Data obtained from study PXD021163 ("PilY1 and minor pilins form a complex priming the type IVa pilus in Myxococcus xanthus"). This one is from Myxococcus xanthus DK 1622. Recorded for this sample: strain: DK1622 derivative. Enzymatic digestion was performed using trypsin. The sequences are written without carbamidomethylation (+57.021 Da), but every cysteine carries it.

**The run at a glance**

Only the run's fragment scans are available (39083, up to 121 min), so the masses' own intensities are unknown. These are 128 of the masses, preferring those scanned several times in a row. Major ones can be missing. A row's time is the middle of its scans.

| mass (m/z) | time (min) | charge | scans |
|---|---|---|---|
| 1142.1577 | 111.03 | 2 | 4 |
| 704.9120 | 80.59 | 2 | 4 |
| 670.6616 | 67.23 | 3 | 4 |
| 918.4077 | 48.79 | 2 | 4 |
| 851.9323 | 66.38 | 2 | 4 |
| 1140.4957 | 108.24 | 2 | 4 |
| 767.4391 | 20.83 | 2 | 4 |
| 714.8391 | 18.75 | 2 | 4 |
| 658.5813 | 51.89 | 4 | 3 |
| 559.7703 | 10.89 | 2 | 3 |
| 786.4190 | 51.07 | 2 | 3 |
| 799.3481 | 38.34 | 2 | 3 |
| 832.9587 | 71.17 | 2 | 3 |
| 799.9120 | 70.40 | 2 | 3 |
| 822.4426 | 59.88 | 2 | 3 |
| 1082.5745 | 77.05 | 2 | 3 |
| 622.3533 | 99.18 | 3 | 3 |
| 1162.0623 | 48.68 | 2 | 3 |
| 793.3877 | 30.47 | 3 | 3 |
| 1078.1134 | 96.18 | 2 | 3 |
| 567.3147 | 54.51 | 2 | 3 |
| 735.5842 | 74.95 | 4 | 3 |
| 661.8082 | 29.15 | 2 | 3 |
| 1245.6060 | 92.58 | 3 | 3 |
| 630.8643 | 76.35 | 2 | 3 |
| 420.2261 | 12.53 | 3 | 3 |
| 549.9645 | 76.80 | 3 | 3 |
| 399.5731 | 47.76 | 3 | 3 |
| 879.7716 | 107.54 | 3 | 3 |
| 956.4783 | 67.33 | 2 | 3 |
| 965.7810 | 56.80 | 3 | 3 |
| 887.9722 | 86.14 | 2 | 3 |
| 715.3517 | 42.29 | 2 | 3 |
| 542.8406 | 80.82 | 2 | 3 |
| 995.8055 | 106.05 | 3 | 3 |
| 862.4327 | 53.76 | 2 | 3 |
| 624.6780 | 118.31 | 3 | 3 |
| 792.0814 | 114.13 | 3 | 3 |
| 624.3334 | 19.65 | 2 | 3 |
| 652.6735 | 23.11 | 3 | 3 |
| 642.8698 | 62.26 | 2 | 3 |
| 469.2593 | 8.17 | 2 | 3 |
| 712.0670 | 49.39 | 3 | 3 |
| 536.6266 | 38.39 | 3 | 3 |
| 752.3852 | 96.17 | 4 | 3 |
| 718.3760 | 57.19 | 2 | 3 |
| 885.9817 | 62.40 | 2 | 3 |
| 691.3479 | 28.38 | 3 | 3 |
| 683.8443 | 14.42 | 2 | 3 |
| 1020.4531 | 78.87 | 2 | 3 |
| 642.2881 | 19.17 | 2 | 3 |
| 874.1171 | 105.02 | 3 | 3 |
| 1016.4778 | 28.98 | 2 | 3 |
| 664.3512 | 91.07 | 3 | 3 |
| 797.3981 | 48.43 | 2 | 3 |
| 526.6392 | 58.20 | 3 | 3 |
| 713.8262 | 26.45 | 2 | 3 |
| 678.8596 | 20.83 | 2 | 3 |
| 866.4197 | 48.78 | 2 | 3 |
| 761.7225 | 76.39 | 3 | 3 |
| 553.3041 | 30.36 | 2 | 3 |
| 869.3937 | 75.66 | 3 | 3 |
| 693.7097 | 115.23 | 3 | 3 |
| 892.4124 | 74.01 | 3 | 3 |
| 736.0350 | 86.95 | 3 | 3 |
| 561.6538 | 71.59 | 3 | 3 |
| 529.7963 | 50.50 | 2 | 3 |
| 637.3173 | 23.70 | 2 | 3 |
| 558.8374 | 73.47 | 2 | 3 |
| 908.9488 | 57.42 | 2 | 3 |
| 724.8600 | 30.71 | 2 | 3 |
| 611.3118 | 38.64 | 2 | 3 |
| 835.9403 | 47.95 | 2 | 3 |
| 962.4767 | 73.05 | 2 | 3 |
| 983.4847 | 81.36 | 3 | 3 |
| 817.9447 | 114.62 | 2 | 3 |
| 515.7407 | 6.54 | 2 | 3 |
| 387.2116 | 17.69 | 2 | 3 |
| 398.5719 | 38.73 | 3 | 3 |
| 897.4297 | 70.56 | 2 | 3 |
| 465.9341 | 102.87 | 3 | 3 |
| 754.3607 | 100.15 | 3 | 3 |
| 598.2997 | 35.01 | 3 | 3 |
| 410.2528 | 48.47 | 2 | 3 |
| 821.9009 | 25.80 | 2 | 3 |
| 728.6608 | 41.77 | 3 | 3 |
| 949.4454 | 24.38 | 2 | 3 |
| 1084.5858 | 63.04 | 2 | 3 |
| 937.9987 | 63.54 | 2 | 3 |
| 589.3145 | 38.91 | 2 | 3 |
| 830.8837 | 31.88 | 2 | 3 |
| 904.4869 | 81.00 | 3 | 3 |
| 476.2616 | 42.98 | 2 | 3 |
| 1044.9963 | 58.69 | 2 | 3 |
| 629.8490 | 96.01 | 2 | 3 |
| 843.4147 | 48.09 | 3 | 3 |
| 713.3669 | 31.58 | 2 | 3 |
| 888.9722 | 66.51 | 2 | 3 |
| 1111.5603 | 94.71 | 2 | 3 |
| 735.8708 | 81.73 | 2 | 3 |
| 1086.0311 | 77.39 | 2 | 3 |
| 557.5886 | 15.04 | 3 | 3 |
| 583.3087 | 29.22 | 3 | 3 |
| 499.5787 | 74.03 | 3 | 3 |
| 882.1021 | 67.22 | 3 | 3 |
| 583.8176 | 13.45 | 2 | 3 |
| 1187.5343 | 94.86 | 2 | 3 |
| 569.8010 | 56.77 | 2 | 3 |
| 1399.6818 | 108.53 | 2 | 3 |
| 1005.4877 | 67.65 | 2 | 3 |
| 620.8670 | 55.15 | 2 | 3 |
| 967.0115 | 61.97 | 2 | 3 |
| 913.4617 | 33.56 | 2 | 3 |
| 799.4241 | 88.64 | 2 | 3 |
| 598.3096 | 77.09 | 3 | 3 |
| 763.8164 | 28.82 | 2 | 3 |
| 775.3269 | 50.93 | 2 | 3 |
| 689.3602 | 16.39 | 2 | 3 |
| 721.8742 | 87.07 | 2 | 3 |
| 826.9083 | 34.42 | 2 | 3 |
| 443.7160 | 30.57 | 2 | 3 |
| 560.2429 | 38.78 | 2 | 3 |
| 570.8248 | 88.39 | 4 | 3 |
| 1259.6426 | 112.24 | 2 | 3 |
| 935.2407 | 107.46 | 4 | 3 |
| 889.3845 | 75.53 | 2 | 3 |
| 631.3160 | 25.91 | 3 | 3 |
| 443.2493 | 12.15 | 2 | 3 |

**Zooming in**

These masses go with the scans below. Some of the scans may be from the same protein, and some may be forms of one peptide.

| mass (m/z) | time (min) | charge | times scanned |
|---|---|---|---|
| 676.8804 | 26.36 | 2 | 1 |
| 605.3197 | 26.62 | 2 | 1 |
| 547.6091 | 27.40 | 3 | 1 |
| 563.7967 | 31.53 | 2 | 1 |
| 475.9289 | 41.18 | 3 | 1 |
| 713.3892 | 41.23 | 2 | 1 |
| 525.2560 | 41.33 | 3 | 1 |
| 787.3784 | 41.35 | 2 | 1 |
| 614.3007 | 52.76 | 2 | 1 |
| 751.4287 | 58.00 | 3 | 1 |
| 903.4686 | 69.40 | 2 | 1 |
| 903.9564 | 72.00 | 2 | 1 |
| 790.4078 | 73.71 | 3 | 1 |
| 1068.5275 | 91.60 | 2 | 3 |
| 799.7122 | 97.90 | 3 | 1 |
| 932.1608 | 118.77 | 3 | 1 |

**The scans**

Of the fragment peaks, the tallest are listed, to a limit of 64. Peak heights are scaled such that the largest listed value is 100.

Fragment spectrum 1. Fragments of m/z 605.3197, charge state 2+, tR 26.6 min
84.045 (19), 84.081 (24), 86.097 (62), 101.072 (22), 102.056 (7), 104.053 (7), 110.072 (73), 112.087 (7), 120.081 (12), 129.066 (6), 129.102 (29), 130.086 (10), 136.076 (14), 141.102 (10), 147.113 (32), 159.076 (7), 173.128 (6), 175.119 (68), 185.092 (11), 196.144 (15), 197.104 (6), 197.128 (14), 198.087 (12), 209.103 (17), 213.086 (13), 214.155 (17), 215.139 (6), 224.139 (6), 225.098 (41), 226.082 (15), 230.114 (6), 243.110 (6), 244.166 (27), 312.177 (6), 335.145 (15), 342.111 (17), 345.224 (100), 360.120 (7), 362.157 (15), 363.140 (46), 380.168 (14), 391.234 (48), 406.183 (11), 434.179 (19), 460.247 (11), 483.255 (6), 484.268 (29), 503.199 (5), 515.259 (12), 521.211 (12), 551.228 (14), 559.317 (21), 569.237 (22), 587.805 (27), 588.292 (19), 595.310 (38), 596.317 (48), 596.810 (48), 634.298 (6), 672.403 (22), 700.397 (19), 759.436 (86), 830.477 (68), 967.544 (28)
Assignments: {"84.045": "imm Q-NH3", "86.097": "imm L/I", "101.072": "a1", "110.072": "imm H", "112.087": "imm R-NH3", "159.076": "internal-AS", "175.119": "y1", "209.103": "internal-HA", "225.098": "b2-H2O", "226.082": "b2-NH3", "243.110": "b2", "345.224": "y3", "362.157": "b3-H2O", "363.140": "b3-NH3", "380.168": "b3", "434.179": "b4-NH3", "460.247": "y4", "484.268": "y9²⁺", "521.211": "b5-NH3", "559.317": "y5", "596.317": "precursor-H2O²⁺", "596.810": "precursor-NH3²⁺", "634.298": "b6-NH3", "672.403": "y6", "759.436": "y7", "830.477": "y8", "967.544": "y9"}
Match: QNHASLVDGIR, confident

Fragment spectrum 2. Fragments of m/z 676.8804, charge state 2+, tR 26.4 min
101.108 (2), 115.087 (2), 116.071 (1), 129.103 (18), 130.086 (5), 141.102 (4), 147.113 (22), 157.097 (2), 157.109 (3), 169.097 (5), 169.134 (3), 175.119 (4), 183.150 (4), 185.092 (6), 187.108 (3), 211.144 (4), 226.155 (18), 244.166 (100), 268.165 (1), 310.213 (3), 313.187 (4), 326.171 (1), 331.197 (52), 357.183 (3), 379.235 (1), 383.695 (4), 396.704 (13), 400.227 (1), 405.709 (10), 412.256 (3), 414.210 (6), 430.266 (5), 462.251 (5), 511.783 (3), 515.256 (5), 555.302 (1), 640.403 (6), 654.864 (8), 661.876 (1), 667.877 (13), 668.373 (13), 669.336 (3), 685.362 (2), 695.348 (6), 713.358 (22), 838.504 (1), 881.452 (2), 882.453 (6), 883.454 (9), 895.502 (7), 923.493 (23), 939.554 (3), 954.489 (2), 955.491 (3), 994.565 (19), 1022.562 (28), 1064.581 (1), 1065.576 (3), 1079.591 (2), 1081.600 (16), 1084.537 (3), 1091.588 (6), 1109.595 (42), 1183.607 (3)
Assignments: {"101.108": "imm K", "129.103": "y1-H2O", "130.086": "y1-NH3", "147.113": "y1", "157.097": "internal-SP-CO", "169.097": "internal-VS-H2O", "183.150": "internal-PL-CO", "185.092": "internal-SP", "187.108": "internal-VS", "211.144": "internal-PL", "226.155": "y2-H2O", "244.166": "y2", "310.213": "internal-PLV", "313.187": "y3-H2O", "331.197": "y3", "357.183": "b7²⁺", "396.704": "b8-H2O²⁺", "405.709": "b8²⁺", "412.256": "y4-H2O", "414.210": "b4", "430.266": "y4", "462.251": "b9²⁺", "511.783": "b10²⁺", "515.256": "b5", "555.302": "b11²⁺", "640.403": "y6", "667.877": "precursor-H2O²⁺", "668.373": "precursor-NH3²⁺", "685.362": "a7", "695.348": "b7-H2O", "713.358": "b7", "838.504": "y8", "895.502": "a9", "923.493": "b9", "939.554": "y9", "994.565": "a10", "1022.562": "b10", "1081.600": "a11", "1091.588": "b11-H2O", "1109.595": "b11"}
Match: RGAETPTPLVSPK, fairly confident

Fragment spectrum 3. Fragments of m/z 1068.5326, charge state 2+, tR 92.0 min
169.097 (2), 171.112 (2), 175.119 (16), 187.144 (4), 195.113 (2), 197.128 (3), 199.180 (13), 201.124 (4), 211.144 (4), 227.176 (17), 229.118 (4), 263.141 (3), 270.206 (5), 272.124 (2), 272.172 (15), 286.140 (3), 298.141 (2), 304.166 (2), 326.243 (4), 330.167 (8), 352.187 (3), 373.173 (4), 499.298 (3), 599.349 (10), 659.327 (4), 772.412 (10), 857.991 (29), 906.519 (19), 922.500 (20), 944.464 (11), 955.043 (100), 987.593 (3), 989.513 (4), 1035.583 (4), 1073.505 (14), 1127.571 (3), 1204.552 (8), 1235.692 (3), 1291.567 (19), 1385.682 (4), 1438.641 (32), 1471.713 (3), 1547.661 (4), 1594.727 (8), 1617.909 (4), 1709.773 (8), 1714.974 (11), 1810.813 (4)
Assignments: {"175.119": "y1", "199.180": "a2", "201.124": "internal-VT", "211.144": "internal-LP", "227.176": "b2", "229.118": "internal-DI", "272.124": "internal-DGV", "272.172": "y2", "286.140": "internal-GDI", "304.166": "internal-GVF", "326.243": "b3", "373.173": "internal-VTDG", "499.298": "y4", "659.327": "y5", "772.412": "y6", "944.464": "y8", "1073.505": "y9", "1204.552": "y10", "1291.567": "y11", "1438.641": "y12", "1594.727": "y14", "1709.773": "y15", "1810.813": "y16"}
Match: IIVTDGVFSMEGDICNLPR, confident

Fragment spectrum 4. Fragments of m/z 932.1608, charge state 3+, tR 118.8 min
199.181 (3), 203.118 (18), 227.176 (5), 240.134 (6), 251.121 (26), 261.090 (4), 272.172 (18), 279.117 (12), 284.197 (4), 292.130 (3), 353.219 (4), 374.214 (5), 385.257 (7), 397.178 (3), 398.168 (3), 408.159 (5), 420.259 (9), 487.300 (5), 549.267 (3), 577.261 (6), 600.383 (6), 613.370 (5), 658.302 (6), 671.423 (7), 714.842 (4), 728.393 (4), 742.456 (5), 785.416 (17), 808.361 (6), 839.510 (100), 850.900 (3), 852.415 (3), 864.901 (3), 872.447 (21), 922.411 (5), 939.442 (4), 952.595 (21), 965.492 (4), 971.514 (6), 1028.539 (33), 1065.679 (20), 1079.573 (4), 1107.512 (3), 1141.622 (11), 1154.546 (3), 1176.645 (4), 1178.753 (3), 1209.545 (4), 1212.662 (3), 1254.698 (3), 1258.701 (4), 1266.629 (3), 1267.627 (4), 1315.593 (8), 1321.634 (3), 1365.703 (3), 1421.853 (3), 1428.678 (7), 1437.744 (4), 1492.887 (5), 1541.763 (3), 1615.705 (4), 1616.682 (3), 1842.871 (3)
Assignments: none made
Match: not identified
A peptide near this m/z would explain some peaks: YQGDLPQGNDGLGLLLLGVSGDEVLPR, charge 3, m/z 932.49; its peaks: y2 272.172, b2 292.130, y3 385.257, b5 577.261, y5 613.370, y6 728.393, y7 785.416, y8 872.447, y9 971.514, y10 1028.539, y11 1141.622, y12 1254.698, b13 1315.593, b14 1428.678, b15 1541.763

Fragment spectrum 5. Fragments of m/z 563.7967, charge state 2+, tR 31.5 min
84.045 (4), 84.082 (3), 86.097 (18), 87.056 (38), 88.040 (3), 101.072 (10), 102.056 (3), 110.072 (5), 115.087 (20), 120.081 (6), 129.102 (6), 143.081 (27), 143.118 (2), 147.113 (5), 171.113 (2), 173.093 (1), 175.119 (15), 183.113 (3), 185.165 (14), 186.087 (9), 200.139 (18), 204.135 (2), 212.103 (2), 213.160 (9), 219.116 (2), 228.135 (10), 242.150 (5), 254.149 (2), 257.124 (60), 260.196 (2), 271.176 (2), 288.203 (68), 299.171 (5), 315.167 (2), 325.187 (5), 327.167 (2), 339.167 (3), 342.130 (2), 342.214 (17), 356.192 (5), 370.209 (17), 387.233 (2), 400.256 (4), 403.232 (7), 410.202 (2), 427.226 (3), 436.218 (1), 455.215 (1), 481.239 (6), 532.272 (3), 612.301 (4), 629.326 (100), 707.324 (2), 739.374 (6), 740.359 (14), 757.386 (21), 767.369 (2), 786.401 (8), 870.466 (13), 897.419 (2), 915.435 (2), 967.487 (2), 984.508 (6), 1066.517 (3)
Assignments: {"84.045": "imm E-H2O", "86.097": "imm L/I", "87.056": "imm N", "88.040": "imm D", "101.072": "imm Q", "102.056": "imm E", "115.087": "a2", "143.081": "b2", "175.119": "y1", "186.087": "internal-AN", "200.139": "internal-NL-CO", "228.135": "internal-NL", "242.150": "internal-LQ", "257.124": "b3", "271.176": "y2-NH3", "288.203": "y2", "299.171": "internal-ANL", "315.167": "y5²⁺", "342.130": "internal-PED", "342.214": "a4", "356.192": "internal-NLQ", "370.209": "b4", "403.232": "y3", "427.226": "y7-NH3²⁺", "455.215": "internal-PEDL", "481.239": "b5-NH3", "532.272": "y4", "612.301": "y5-NH3", "629.326": "y5", "739.374": "y6-H2O", "740.359": "y6-NH3", "757.386": "y6", "870.466": "y7", "967.487": "y8-NH3", "984.508": "y8"}
Match: AANLQPEDLR, confident

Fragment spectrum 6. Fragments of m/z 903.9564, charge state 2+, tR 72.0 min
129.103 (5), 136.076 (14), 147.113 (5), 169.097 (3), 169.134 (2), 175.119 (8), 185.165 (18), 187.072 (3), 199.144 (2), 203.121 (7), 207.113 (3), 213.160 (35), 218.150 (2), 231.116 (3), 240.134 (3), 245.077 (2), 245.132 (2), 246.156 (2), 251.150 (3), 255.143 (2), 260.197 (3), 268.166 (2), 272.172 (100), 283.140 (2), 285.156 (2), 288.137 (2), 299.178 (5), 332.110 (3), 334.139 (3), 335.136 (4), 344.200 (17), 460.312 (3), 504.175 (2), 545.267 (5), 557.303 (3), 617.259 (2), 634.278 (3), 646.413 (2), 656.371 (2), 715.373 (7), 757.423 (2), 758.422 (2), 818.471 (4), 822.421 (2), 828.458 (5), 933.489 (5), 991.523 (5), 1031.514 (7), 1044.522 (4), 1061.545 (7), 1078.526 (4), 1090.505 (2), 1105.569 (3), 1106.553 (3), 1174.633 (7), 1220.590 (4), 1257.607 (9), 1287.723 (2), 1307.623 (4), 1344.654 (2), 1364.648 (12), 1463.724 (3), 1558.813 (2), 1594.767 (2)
Assignments: {"136.076": "imm Y", "175.119": "y1", "185.165": "a2", "187.072": "internal-AD", "203.121": "internal-MV-CO", "213.160": "b2", "231.116": "internal-MV", "245.132": "internal-IM", "255.143": "y2-NH3", "272.172": "y2", "288.137": "internal-MVG", "344.200": "b3", "545.267": "y5", "715.373": "y7", "828.458": "y8", "991.523": "y9", "1106.553": "y10", "1220.590": "y11", "1307.623": "y12", "1364.648": "y13", "1463.724": "y14", "1594.767": "y15"}
Match: VIMVGSNN[Deamidated]YLGLSADPR, tentative / VIMVGSN[Deamidated]NYLGLSADPR, tentative
The site of the modification is ambiguous.

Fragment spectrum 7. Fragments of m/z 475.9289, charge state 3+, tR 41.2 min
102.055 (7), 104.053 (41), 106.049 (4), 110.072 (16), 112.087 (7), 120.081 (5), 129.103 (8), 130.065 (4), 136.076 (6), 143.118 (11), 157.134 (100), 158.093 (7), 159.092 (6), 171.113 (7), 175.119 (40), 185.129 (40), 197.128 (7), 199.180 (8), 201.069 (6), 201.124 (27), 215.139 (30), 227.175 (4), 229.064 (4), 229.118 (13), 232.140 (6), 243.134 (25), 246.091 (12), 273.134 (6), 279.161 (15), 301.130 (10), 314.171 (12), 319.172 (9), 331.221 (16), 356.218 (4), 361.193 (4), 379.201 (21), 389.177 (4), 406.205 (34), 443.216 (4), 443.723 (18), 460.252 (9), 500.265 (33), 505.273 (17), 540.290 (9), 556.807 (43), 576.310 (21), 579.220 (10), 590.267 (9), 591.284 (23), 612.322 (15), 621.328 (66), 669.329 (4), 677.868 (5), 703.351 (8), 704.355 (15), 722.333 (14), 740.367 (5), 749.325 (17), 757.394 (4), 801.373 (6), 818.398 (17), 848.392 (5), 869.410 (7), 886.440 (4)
Assignments: {"102.055": "imm E", "112.087": "imm R-NH3", "157.134": "a2", "158.093": "y1-NH3", "175.119": "y1", "185.129": "b2", "199.180": "internal-II-CO", "215.139": "internal-LE-CO", "227.175": "internal-II", "243.134": "internal-LE", "279.161": "y4²⁺", "314.171": "b3", "331.221": "y2", "356.218": "internal-LEI", "379.201": "y6²⁺", "443.216": "internal-IEAE", "443.723": "y7²⁺", "500.265": "y8²⁺", "540.290": "y4-NH3", "556.807": "y9²⁺", "612.322": "y10-H2O²⁺", "621.328": "y10²⁺", "669.329": "y5-NH3", "677.868": "y11²⁺", "740.367": "y6-NH3", "757.394": "y6", "869.410": "y7-NH3", "886.440": "y7"}
Match: ALEIIEAEPERR, confident
Probable co-eluting peptide: HYYDIGVAVSGSR, charge 3, m/z 475.24; its peaks: b2 301.130, y3 319.172, y4 406.205, y5 505.273, y6 576.310, b4 579.220, b6 749.325, b7 848.392

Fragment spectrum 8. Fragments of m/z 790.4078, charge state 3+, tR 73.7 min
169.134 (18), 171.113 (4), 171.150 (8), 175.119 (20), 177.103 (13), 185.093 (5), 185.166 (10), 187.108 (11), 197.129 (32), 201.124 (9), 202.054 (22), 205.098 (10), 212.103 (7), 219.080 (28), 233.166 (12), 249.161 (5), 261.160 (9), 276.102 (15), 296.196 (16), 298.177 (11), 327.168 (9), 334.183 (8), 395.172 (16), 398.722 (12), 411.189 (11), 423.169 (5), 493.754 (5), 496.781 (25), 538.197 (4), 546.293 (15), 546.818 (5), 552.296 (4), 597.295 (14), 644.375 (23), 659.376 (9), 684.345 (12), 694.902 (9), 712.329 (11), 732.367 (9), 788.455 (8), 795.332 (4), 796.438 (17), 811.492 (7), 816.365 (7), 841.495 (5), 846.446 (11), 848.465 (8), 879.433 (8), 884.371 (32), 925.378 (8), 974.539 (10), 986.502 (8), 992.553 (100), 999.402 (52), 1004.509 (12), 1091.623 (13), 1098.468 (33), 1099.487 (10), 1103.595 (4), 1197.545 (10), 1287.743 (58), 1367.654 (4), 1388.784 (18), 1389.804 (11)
Assignments: {"212.103": "b3-CH4SO", "219.080": "b2", "276.102": "b3", "296.196": "internal-PVV", "298.177": "internal-VTP", "398.722": "y7²⁺", "423.169": "b4", "496.781": "y9²⁺", "538.197": "b5", "546.293": "y5", "644.375": "y12²⁺", "659.376": "y6", "694.902": "y13²⁺", "795.332": "b8", "796.438": "y7", "974.539": "y9-H2O", "992.553": "y9", "1091.623": "y10", "1287.743": "y12", "1388.784": "y13"}
Match: AM[Oxidation]GFDTGVSVTPVVPVHIGDQVK, confident

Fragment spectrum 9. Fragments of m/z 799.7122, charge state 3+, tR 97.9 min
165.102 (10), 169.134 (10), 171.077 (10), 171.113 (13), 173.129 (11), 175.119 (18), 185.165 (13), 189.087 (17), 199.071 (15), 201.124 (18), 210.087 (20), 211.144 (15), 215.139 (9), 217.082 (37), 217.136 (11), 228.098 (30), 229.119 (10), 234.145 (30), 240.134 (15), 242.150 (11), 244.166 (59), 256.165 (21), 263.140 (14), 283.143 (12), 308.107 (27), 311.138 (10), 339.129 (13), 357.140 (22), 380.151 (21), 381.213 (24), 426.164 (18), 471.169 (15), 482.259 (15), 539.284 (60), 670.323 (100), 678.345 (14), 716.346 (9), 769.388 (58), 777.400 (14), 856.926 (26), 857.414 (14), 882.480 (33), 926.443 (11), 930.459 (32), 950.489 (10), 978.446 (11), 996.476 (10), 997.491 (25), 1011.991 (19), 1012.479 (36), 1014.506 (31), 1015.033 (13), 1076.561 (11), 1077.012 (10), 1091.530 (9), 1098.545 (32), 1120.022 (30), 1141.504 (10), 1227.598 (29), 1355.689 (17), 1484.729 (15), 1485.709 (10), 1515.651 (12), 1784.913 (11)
Assignments: {"171.077": "internal-TS-H2O", "189.087": "internal-TS", "199.071": "internal-SE-H2O", "201.124": "internal-DL-CO", "217.082": "internal-SE", "228.098": "b3-H2O", "229.119": "internal-DL", "234.145": "y2", "283.143": "internal-YF-CO", "311.138": "internal-YF", "357.140": "b4-H2O", "381.213": "y3", "426.164": "internal-YFD", "482.259": "y4", "539.284": "y5", "670.323": "y6", "678.345": "y12²⁺", "769.388": "y7", "856.926": "y15²⁺", "882.480": "y8", "930.459": "y16²⁺", "997.491": "y9", "1011.991": "y17²⁺", "1098.545": "y10", "1120.022": "y19²⁺", "1227.598": "y11", "1355.689": "y12", "1484.729": "y13", "1515.651": "b13"}
Match: GTSEYFDLEKETDLVMGTFSK, confident

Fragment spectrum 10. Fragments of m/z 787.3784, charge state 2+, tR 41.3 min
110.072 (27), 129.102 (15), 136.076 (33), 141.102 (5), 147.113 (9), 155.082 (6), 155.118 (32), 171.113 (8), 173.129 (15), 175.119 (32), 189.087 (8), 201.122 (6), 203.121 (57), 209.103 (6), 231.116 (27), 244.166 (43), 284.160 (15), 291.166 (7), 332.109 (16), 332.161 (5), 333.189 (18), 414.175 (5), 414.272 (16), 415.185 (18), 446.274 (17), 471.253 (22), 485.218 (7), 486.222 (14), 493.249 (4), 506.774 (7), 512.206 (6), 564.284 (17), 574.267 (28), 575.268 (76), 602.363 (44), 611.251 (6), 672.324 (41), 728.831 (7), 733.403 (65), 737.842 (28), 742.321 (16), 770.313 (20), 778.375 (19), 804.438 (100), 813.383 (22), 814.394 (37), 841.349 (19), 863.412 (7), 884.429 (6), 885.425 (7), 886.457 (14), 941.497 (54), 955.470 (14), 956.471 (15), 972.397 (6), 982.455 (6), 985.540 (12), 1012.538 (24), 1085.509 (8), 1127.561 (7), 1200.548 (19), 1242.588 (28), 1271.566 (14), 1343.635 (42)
Assignments: {"110.072": "imm H", "171.113": "internal-LG", "175.119": "y1", "203.121": "a2", "209.103": "internal-AH", "231.116": "b2", "332.109": "internal-TDD", "332.161": "b3", "333.189": "y3", "446.274": "y4", "471.253": "y9²⁺", "506.774": "y10²⁺", "564.284": "y11²⁺", "602.363": "y6", "672.324": "y13²⁺", "728.831": "y14-H2O²⁺", "733.403": "y7", "737.842": "y14²⁺", "742.321": "a7", "770.313": "b7", "778.375": "precursor-H2O²⁺", "804.438": "y8", "841.349": "b8", "941.497": "y9", "972.397": "b9", "1012.538": "y10", "1127.561": "y11", "1242.588": "y12", "1343.635": "y13"}
Match: VMTDDAHAMGVLGTR, confident

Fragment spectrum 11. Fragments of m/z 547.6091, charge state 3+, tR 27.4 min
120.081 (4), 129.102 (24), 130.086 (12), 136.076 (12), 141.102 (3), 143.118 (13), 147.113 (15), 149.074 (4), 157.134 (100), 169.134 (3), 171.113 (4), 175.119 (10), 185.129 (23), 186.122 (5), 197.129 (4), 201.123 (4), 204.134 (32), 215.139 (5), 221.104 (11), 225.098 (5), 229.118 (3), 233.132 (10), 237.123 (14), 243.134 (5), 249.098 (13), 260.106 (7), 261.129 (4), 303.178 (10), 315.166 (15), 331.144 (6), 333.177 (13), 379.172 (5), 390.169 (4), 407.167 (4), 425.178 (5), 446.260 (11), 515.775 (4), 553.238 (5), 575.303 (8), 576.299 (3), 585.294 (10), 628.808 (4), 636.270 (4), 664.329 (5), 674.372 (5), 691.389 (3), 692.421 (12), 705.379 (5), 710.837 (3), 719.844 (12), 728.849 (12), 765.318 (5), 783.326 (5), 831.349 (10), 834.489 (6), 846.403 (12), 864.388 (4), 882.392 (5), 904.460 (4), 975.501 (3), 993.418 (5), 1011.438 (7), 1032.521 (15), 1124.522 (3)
Assignments: {"129.102": "y1-H2O", "130.086": "y1-NH3", "147.113": "y1", "157.134": "a2", "185.129": "b2", "186.122": "y2-H2O", "201.123": "internal-EV-CO", "204.134": "y2", "215.139": "internal-IE-CO", "225.098": "internal-SH", "229.118": "internal-EV", "243.134": "internal-IE", "315.166": "y3-H2O", "333.177": "y3", "425.178": "internal-EASH", "446.260": "y4", "575.303": "y5", "585.294": "y11²⁺", "628.808": "y12²⁺", "664.329": "y13²⁺", "674.372": "y6", "719.844": "y14-H2O²⁺", "728.849": "y14²⁺", "904.460": "y8", "975.501": "y9", "1032.521": "y10"}
Match: AIEASHGATEVEIEGK, confident

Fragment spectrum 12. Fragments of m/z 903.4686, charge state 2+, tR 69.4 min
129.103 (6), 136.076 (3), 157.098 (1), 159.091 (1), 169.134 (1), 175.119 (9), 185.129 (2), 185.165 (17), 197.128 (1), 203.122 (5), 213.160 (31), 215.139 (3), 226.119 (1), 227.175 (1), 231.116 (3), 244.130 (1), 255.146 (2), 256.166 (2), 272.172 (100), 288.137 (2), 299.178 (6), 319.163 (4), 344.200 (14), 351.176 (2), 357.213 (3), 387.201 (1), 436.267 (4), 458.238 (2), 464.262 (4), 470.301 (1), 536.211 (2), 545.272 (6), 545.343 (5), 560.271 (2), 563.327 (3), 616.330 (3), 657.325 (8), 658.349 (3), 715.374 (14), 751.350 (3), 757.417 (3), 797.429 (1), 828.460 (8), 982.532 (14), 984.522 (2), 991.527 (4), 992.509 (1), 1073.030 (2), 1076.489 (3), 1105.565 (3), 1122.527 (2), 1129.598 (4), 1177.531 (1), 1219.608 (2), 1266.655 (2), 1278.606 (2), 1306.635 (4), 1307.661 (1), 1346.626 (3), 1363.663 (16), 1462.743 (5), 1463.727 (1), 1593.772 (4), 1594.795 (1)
Assignments: {"129.103": "internal-VG-CO", "136.076": "imm Y", "157.098": "internal-VG", "175.119": "y1", "185.165": "a2", "203.122": "internal-MV-CO", "213.160": "b2", "226.119": "internal-VGS-H2O", "231.116": "internal-MV", "244.130": "internal-VGS", "255.146": "y2-NH3", "272.172": "y2", "288.137": "internal-MVG", "344.200": "b3", "387.201": "y3", "458.238": "y4", "545.272": "y5", "658.349": "y6", "715.374": "y7", "828.460": "y8", "991.527": "y9", "1105.565": "y10", "1219.608": "y11", "1306.635": "y12", "1346.626": "y13-NH3", "1363.663": "y13", "1462.743": "y14", "1593.772": "y15"}
Match: VIMVGSNNYLGLSADPR, confident
Probable co-eluting peptide: IVNHVYAWGSGGTVHFPQPDGTLVR, charge 3, m/z 903.13; its peaks: b4 464.262, y5 545.343, b5 563.327, y7 757.417, b7 797.429, y9 982.532, y10 1129.598, y11 1266.655

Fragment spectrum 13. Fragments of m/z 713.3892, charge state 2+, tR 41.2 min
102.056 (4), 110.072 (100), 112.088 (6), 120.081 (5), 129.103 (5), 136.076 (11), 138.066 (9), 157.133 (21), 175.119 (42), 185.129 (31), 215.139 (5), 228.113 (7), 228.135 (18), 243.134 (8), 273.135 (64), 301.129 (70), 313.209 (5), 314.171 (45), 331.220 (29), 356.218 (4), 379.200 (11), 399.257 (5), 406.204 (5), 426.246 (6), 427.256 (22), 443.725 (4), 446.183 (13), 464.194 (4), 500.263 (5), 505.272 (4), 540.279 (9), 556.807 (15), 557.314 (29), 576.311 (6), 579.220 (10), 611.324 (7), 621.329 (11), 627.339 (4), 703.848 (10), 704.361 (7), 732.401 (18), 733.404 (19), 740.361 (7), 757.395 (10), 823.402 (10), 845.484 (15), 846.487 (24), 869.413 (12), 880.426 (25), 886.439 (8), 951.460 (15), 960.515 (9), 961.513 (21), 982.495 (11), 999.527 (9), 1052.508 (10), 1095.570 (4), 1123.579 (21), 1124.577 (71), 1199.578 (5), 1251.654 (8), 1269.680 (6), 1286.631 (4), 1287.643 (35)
The same neutral mass as scan 7, in a different charge state and at about the same time. Recurring here: scan 7's y2, y6, y6²⁺, y7, y7²⁺, y8²⁺, y9²⁺ and y10²⁺.
Assignments: {"102.056": "imm E", "112.088": "imm R-NH3", "157.133": "a2", "175.119": "y1", "185.129": "b2", "313.209": "y2-H2O", "314.171": "b3", "331.220": "y2", "356.218": "internal-LEI", "379.200": "y6²⁺", "427.256": "b4", "443.725": "y7²⁺", "500.263": "y8²⁺", "556.807": "y9²⁺", "557.314": "y4", "621.329": "y10²⁺", "740.361": "y6-NH3", "757.395": "y6", "869.413": "y7-NH3", "886.439": "y7", "982.495": "y8-NH3", "999.527": "y8", "1095.570": "b10", "1251.654": "b11"}
Match: ALEIIEAEPERR, confident
Probable co-eluting peptide: HYYDIGVAVSGSR, charge 2, m/z 712.35; its peaks: b2 301.129, y4 406.204, b3 464.194, y5 505.272, y6 576.311, b4 579.220, y8 732.401, y9 845.484, y10 960.515, y11 1123.579, y12 1286.631

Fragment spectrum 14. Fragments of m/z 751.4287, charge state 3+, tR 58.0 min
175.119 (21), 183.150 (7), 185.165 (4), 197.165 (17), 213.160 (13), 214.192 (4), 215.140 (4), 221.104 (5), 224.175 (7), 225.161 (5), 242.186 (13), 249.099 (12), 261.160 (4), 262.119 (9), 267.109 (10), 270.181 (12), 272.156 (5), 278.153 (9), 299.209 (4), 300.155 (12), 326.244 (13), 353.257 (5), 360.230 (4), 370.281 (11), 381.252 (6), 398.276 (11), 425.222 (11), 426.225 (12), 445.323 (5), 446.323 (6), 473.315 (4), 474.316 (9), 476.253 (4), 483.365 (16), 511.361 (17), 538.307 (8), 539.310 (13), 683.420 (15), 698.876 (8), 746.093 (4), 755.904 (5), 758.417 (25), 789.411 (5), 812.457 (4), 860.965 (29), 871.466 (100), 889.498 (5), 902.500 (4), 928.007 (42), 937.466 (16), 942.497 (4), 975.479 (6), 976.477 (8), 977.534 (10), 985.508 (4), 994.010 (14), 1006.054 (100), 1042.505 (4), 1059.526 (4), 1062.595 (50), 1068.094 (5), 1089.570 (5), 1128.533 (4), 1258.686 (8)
Assignments: {"175.119": "y1", "185.165": "internal-VI-CO", "213.160": "internal-VI", "214.192": "a2", "224.175": "b2-H2O", "225.161": "b2-NH3", "242.186": "b2", "270.181": "internal-LGV", "299.209": "b3", "360.230": "b7-H2O²⁺", "370.281": "a4", "381.252": "b4-NH3", "398.276": "b4", "483.365": "a5", "511.361": "b5", "683.420": "y6", "758.417": "y13²⁺", "812.457": "y7", "871.466": "y15²⁺", "928.007": "y16²⁺", "977.534": "y17²⁺", "1006.054": "y18²⁺", "1062.595": "y19²⁺", "1258.686": "y11"}
Match: KLGVIPETRPSVYEPVQIAR, confident

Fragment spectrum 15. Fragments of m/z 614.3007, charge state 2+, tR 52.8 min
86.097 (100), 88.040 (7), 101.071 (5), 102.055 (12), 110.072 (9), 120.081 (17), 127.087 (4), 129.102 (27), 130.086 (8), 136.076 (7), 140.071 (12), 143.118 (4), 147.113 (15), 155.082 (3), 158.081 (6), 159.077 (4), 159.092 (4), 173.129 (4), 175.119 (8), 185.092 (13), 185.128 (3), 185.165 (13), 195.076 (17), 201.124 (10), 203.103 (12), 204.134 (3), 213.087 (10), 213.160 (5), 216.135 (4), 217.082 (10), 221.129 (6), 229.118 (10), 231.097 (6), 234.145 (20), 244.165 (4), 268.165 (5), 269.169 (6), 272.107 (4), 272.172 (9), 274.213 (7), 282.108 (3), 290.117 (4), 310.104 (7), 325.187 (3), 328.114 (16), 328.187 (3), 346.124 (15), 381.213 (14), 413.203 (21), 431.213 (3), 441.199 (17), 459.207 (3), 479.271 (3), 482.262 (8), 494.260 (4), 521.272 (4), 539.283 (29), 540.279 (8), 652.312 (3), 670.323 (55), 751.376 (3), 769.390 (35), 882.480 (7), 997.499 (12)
Compared with scan 9, this peptide measures about 1169.53 Da lighter. The peaks in common include scan 9's y2, y3, y4, y5, y6, y7, y8 and y9. Moved by the same mass: scan 9's b13 to 346.124 (b3 here).
Assignments: {"86.097": "imm L/I", "88.040": "imm D", "102.055": "a1", "120.081": "imm F", "129.102": "y1-H2O", "130.086": "y1-NH3", "147.113": "y1", "159.077": "internal-GT", "185.165": "internal-LV-CO", "201.124": "internal-DL-CO", "203.103": "a2", "213.087": "b2-H2O", "213.160": "internal-LV", "216.135": "y2-H2O", "217.082": "internal-TD", "229.118": "internal-DL", "231.097": "b2", "234.145": "y2", "272.107": "internal-MGT-H2O", "290.117": "internal-MGT", "328.114": "b3-H2O", "328.187": "internal-DLV", "346.124": "b3", "381.213": "y3", "431.213": "a4", "441.199": "b4-H2O", "459.207": "b4", "482.262": "y4", "521.272": "y5-H2O", "539.283": "y5", "652.312": "y6-H2O", "670.323": "y6", "751.376": "y7-H2O", "769.390": "y7", "882.480": "y8", "997.499": "y9"}
Match: ETDLVMGTFSK, confident

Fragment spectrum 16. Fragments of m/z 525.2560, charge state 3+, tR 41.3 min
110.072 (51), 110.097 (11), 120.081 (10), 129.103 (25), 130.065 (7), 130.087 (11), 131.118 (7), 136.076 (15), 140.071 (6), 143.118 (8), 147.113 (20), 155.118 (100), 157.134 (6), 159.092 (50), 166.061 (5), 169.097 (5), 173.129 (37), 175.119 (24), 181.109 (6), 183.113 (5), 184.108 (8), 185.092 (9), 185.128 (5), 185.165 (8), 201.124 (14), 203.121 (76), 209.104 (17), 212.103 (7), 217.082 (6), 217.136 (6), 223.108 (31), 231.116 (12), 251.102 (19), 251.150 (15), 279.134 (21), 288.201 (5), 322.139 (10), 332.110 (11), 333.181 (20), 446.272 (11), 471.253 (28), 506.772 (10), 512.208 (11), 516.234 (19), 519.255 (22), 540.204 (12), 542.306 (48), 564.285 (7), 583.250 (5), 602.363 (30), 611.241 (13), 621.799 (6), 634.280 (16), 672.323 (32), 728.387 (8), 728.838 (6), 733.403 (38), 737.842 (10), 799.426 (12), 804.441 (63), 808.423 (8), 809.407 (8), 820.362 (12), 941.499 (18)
The same neutral mass as scan 10, in a different charge state and at about the same time. Recurring here: that scan's y7, y8, y9, y9²⁺, y10²⁺, y11²⁺, y13²⁺ and y14²⁺.
Assignments: {"110.072": "imm H", "175.119": "y1", "203.121": "a2", "231.116": "b2", "332.110": "internal-TDD", "446.272": "y4", "471.253": "y9²⁺", "506.772": "y10²⁺", "519.255": "precursor-H2O³⁺", "564.285": "y11²⁺", "602.363": "y6", "621.799": "y12²⁺", "672.323": "y13²⁺", "728.838": "y14-H2O²⁺", "733.403": "y7", "737.842": "y14²⁺", "804.441": "y8", "941.499": "y9"}
Match: VMTDDAHAMGVLGTR, confident

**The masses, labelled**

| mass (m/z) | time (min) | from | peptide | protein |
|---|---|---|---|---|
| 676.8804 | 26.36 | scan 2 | RGAETPTPLVSPK | - |
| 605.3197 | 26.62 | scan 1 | QNHASLVDGIR | Aminotransferase, class II (Q1D5Z3) |
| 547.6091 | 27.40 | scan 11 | AIEASHGATEVEIEGK | Aminotransferase, class II (Q1D5Z3) |
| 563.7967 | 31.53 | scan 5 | AANLQPEDLR | Aminotransferase, class II (Q1D5Z3) |
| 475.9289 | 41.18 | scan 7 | ALEIIEAEPERR | Aminotransferase, class II (Q1D5Z3) |
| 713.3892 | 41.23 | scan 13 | ALEIIEAEPERR | Aminotransferase, class II (Q1D5Z3) |
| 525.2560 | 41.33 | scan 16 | VMTDDAHAMGVLGTR | Aminotransferase, class II (Q1D5Z3) |
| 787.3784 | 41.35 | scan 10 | VMTDDAHAMGVLGTR | Aminotransferase, class II (Q1D5Z3) |
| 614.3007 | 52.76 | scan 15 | ETDLVMGTFSK | Aminotransferase, class II (Q1D5Z3) |
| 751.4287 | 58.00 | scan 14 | KLGVIPETRPSVYEPVQIAR | Aminotransferase, class II (Q1D5Z3) |
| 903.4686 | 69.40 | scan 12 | VIMVGSNNYLGLSADPR | Aminotransferase, class II (Q1D5Z3) |
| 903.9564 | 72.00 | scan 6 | VIMVGSNN[Deamidated]YLGLSADPR (site uncertain) | Aminotransferase, class II (Q1D5Z3) |
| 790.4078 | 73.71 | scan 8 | AM[Oxidation]GFDTGVSVTPVVPVHIGDQVK | Aminotransferase, class II (Q1D5Z3) |
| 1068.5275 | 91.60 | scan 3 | IIVTDGVFSMEGDICNLPR | Aminotransferase, class II (Q1D5Z3) |
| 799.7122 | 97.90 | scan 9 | GTSEYFDLEKETDLVMGTFSK | Aminotransferase, class II (Q1D5Z3) |
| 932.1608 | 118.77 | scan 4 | unknown | - |

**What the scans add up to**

- Scans 1, 3, 5, 6, 7, 8, 9, 10, 11, 12, 13, 14, 15 and 16: 11 peptides of Aminotransferase, class II (MXAN_3748, Q1D5Z3). These scans cover residues 28-43, 45-61, 134-144, 175-193, 205-219, 222-242, 285-296, 312-334, 390-409 and 465-474 of its 512 residues.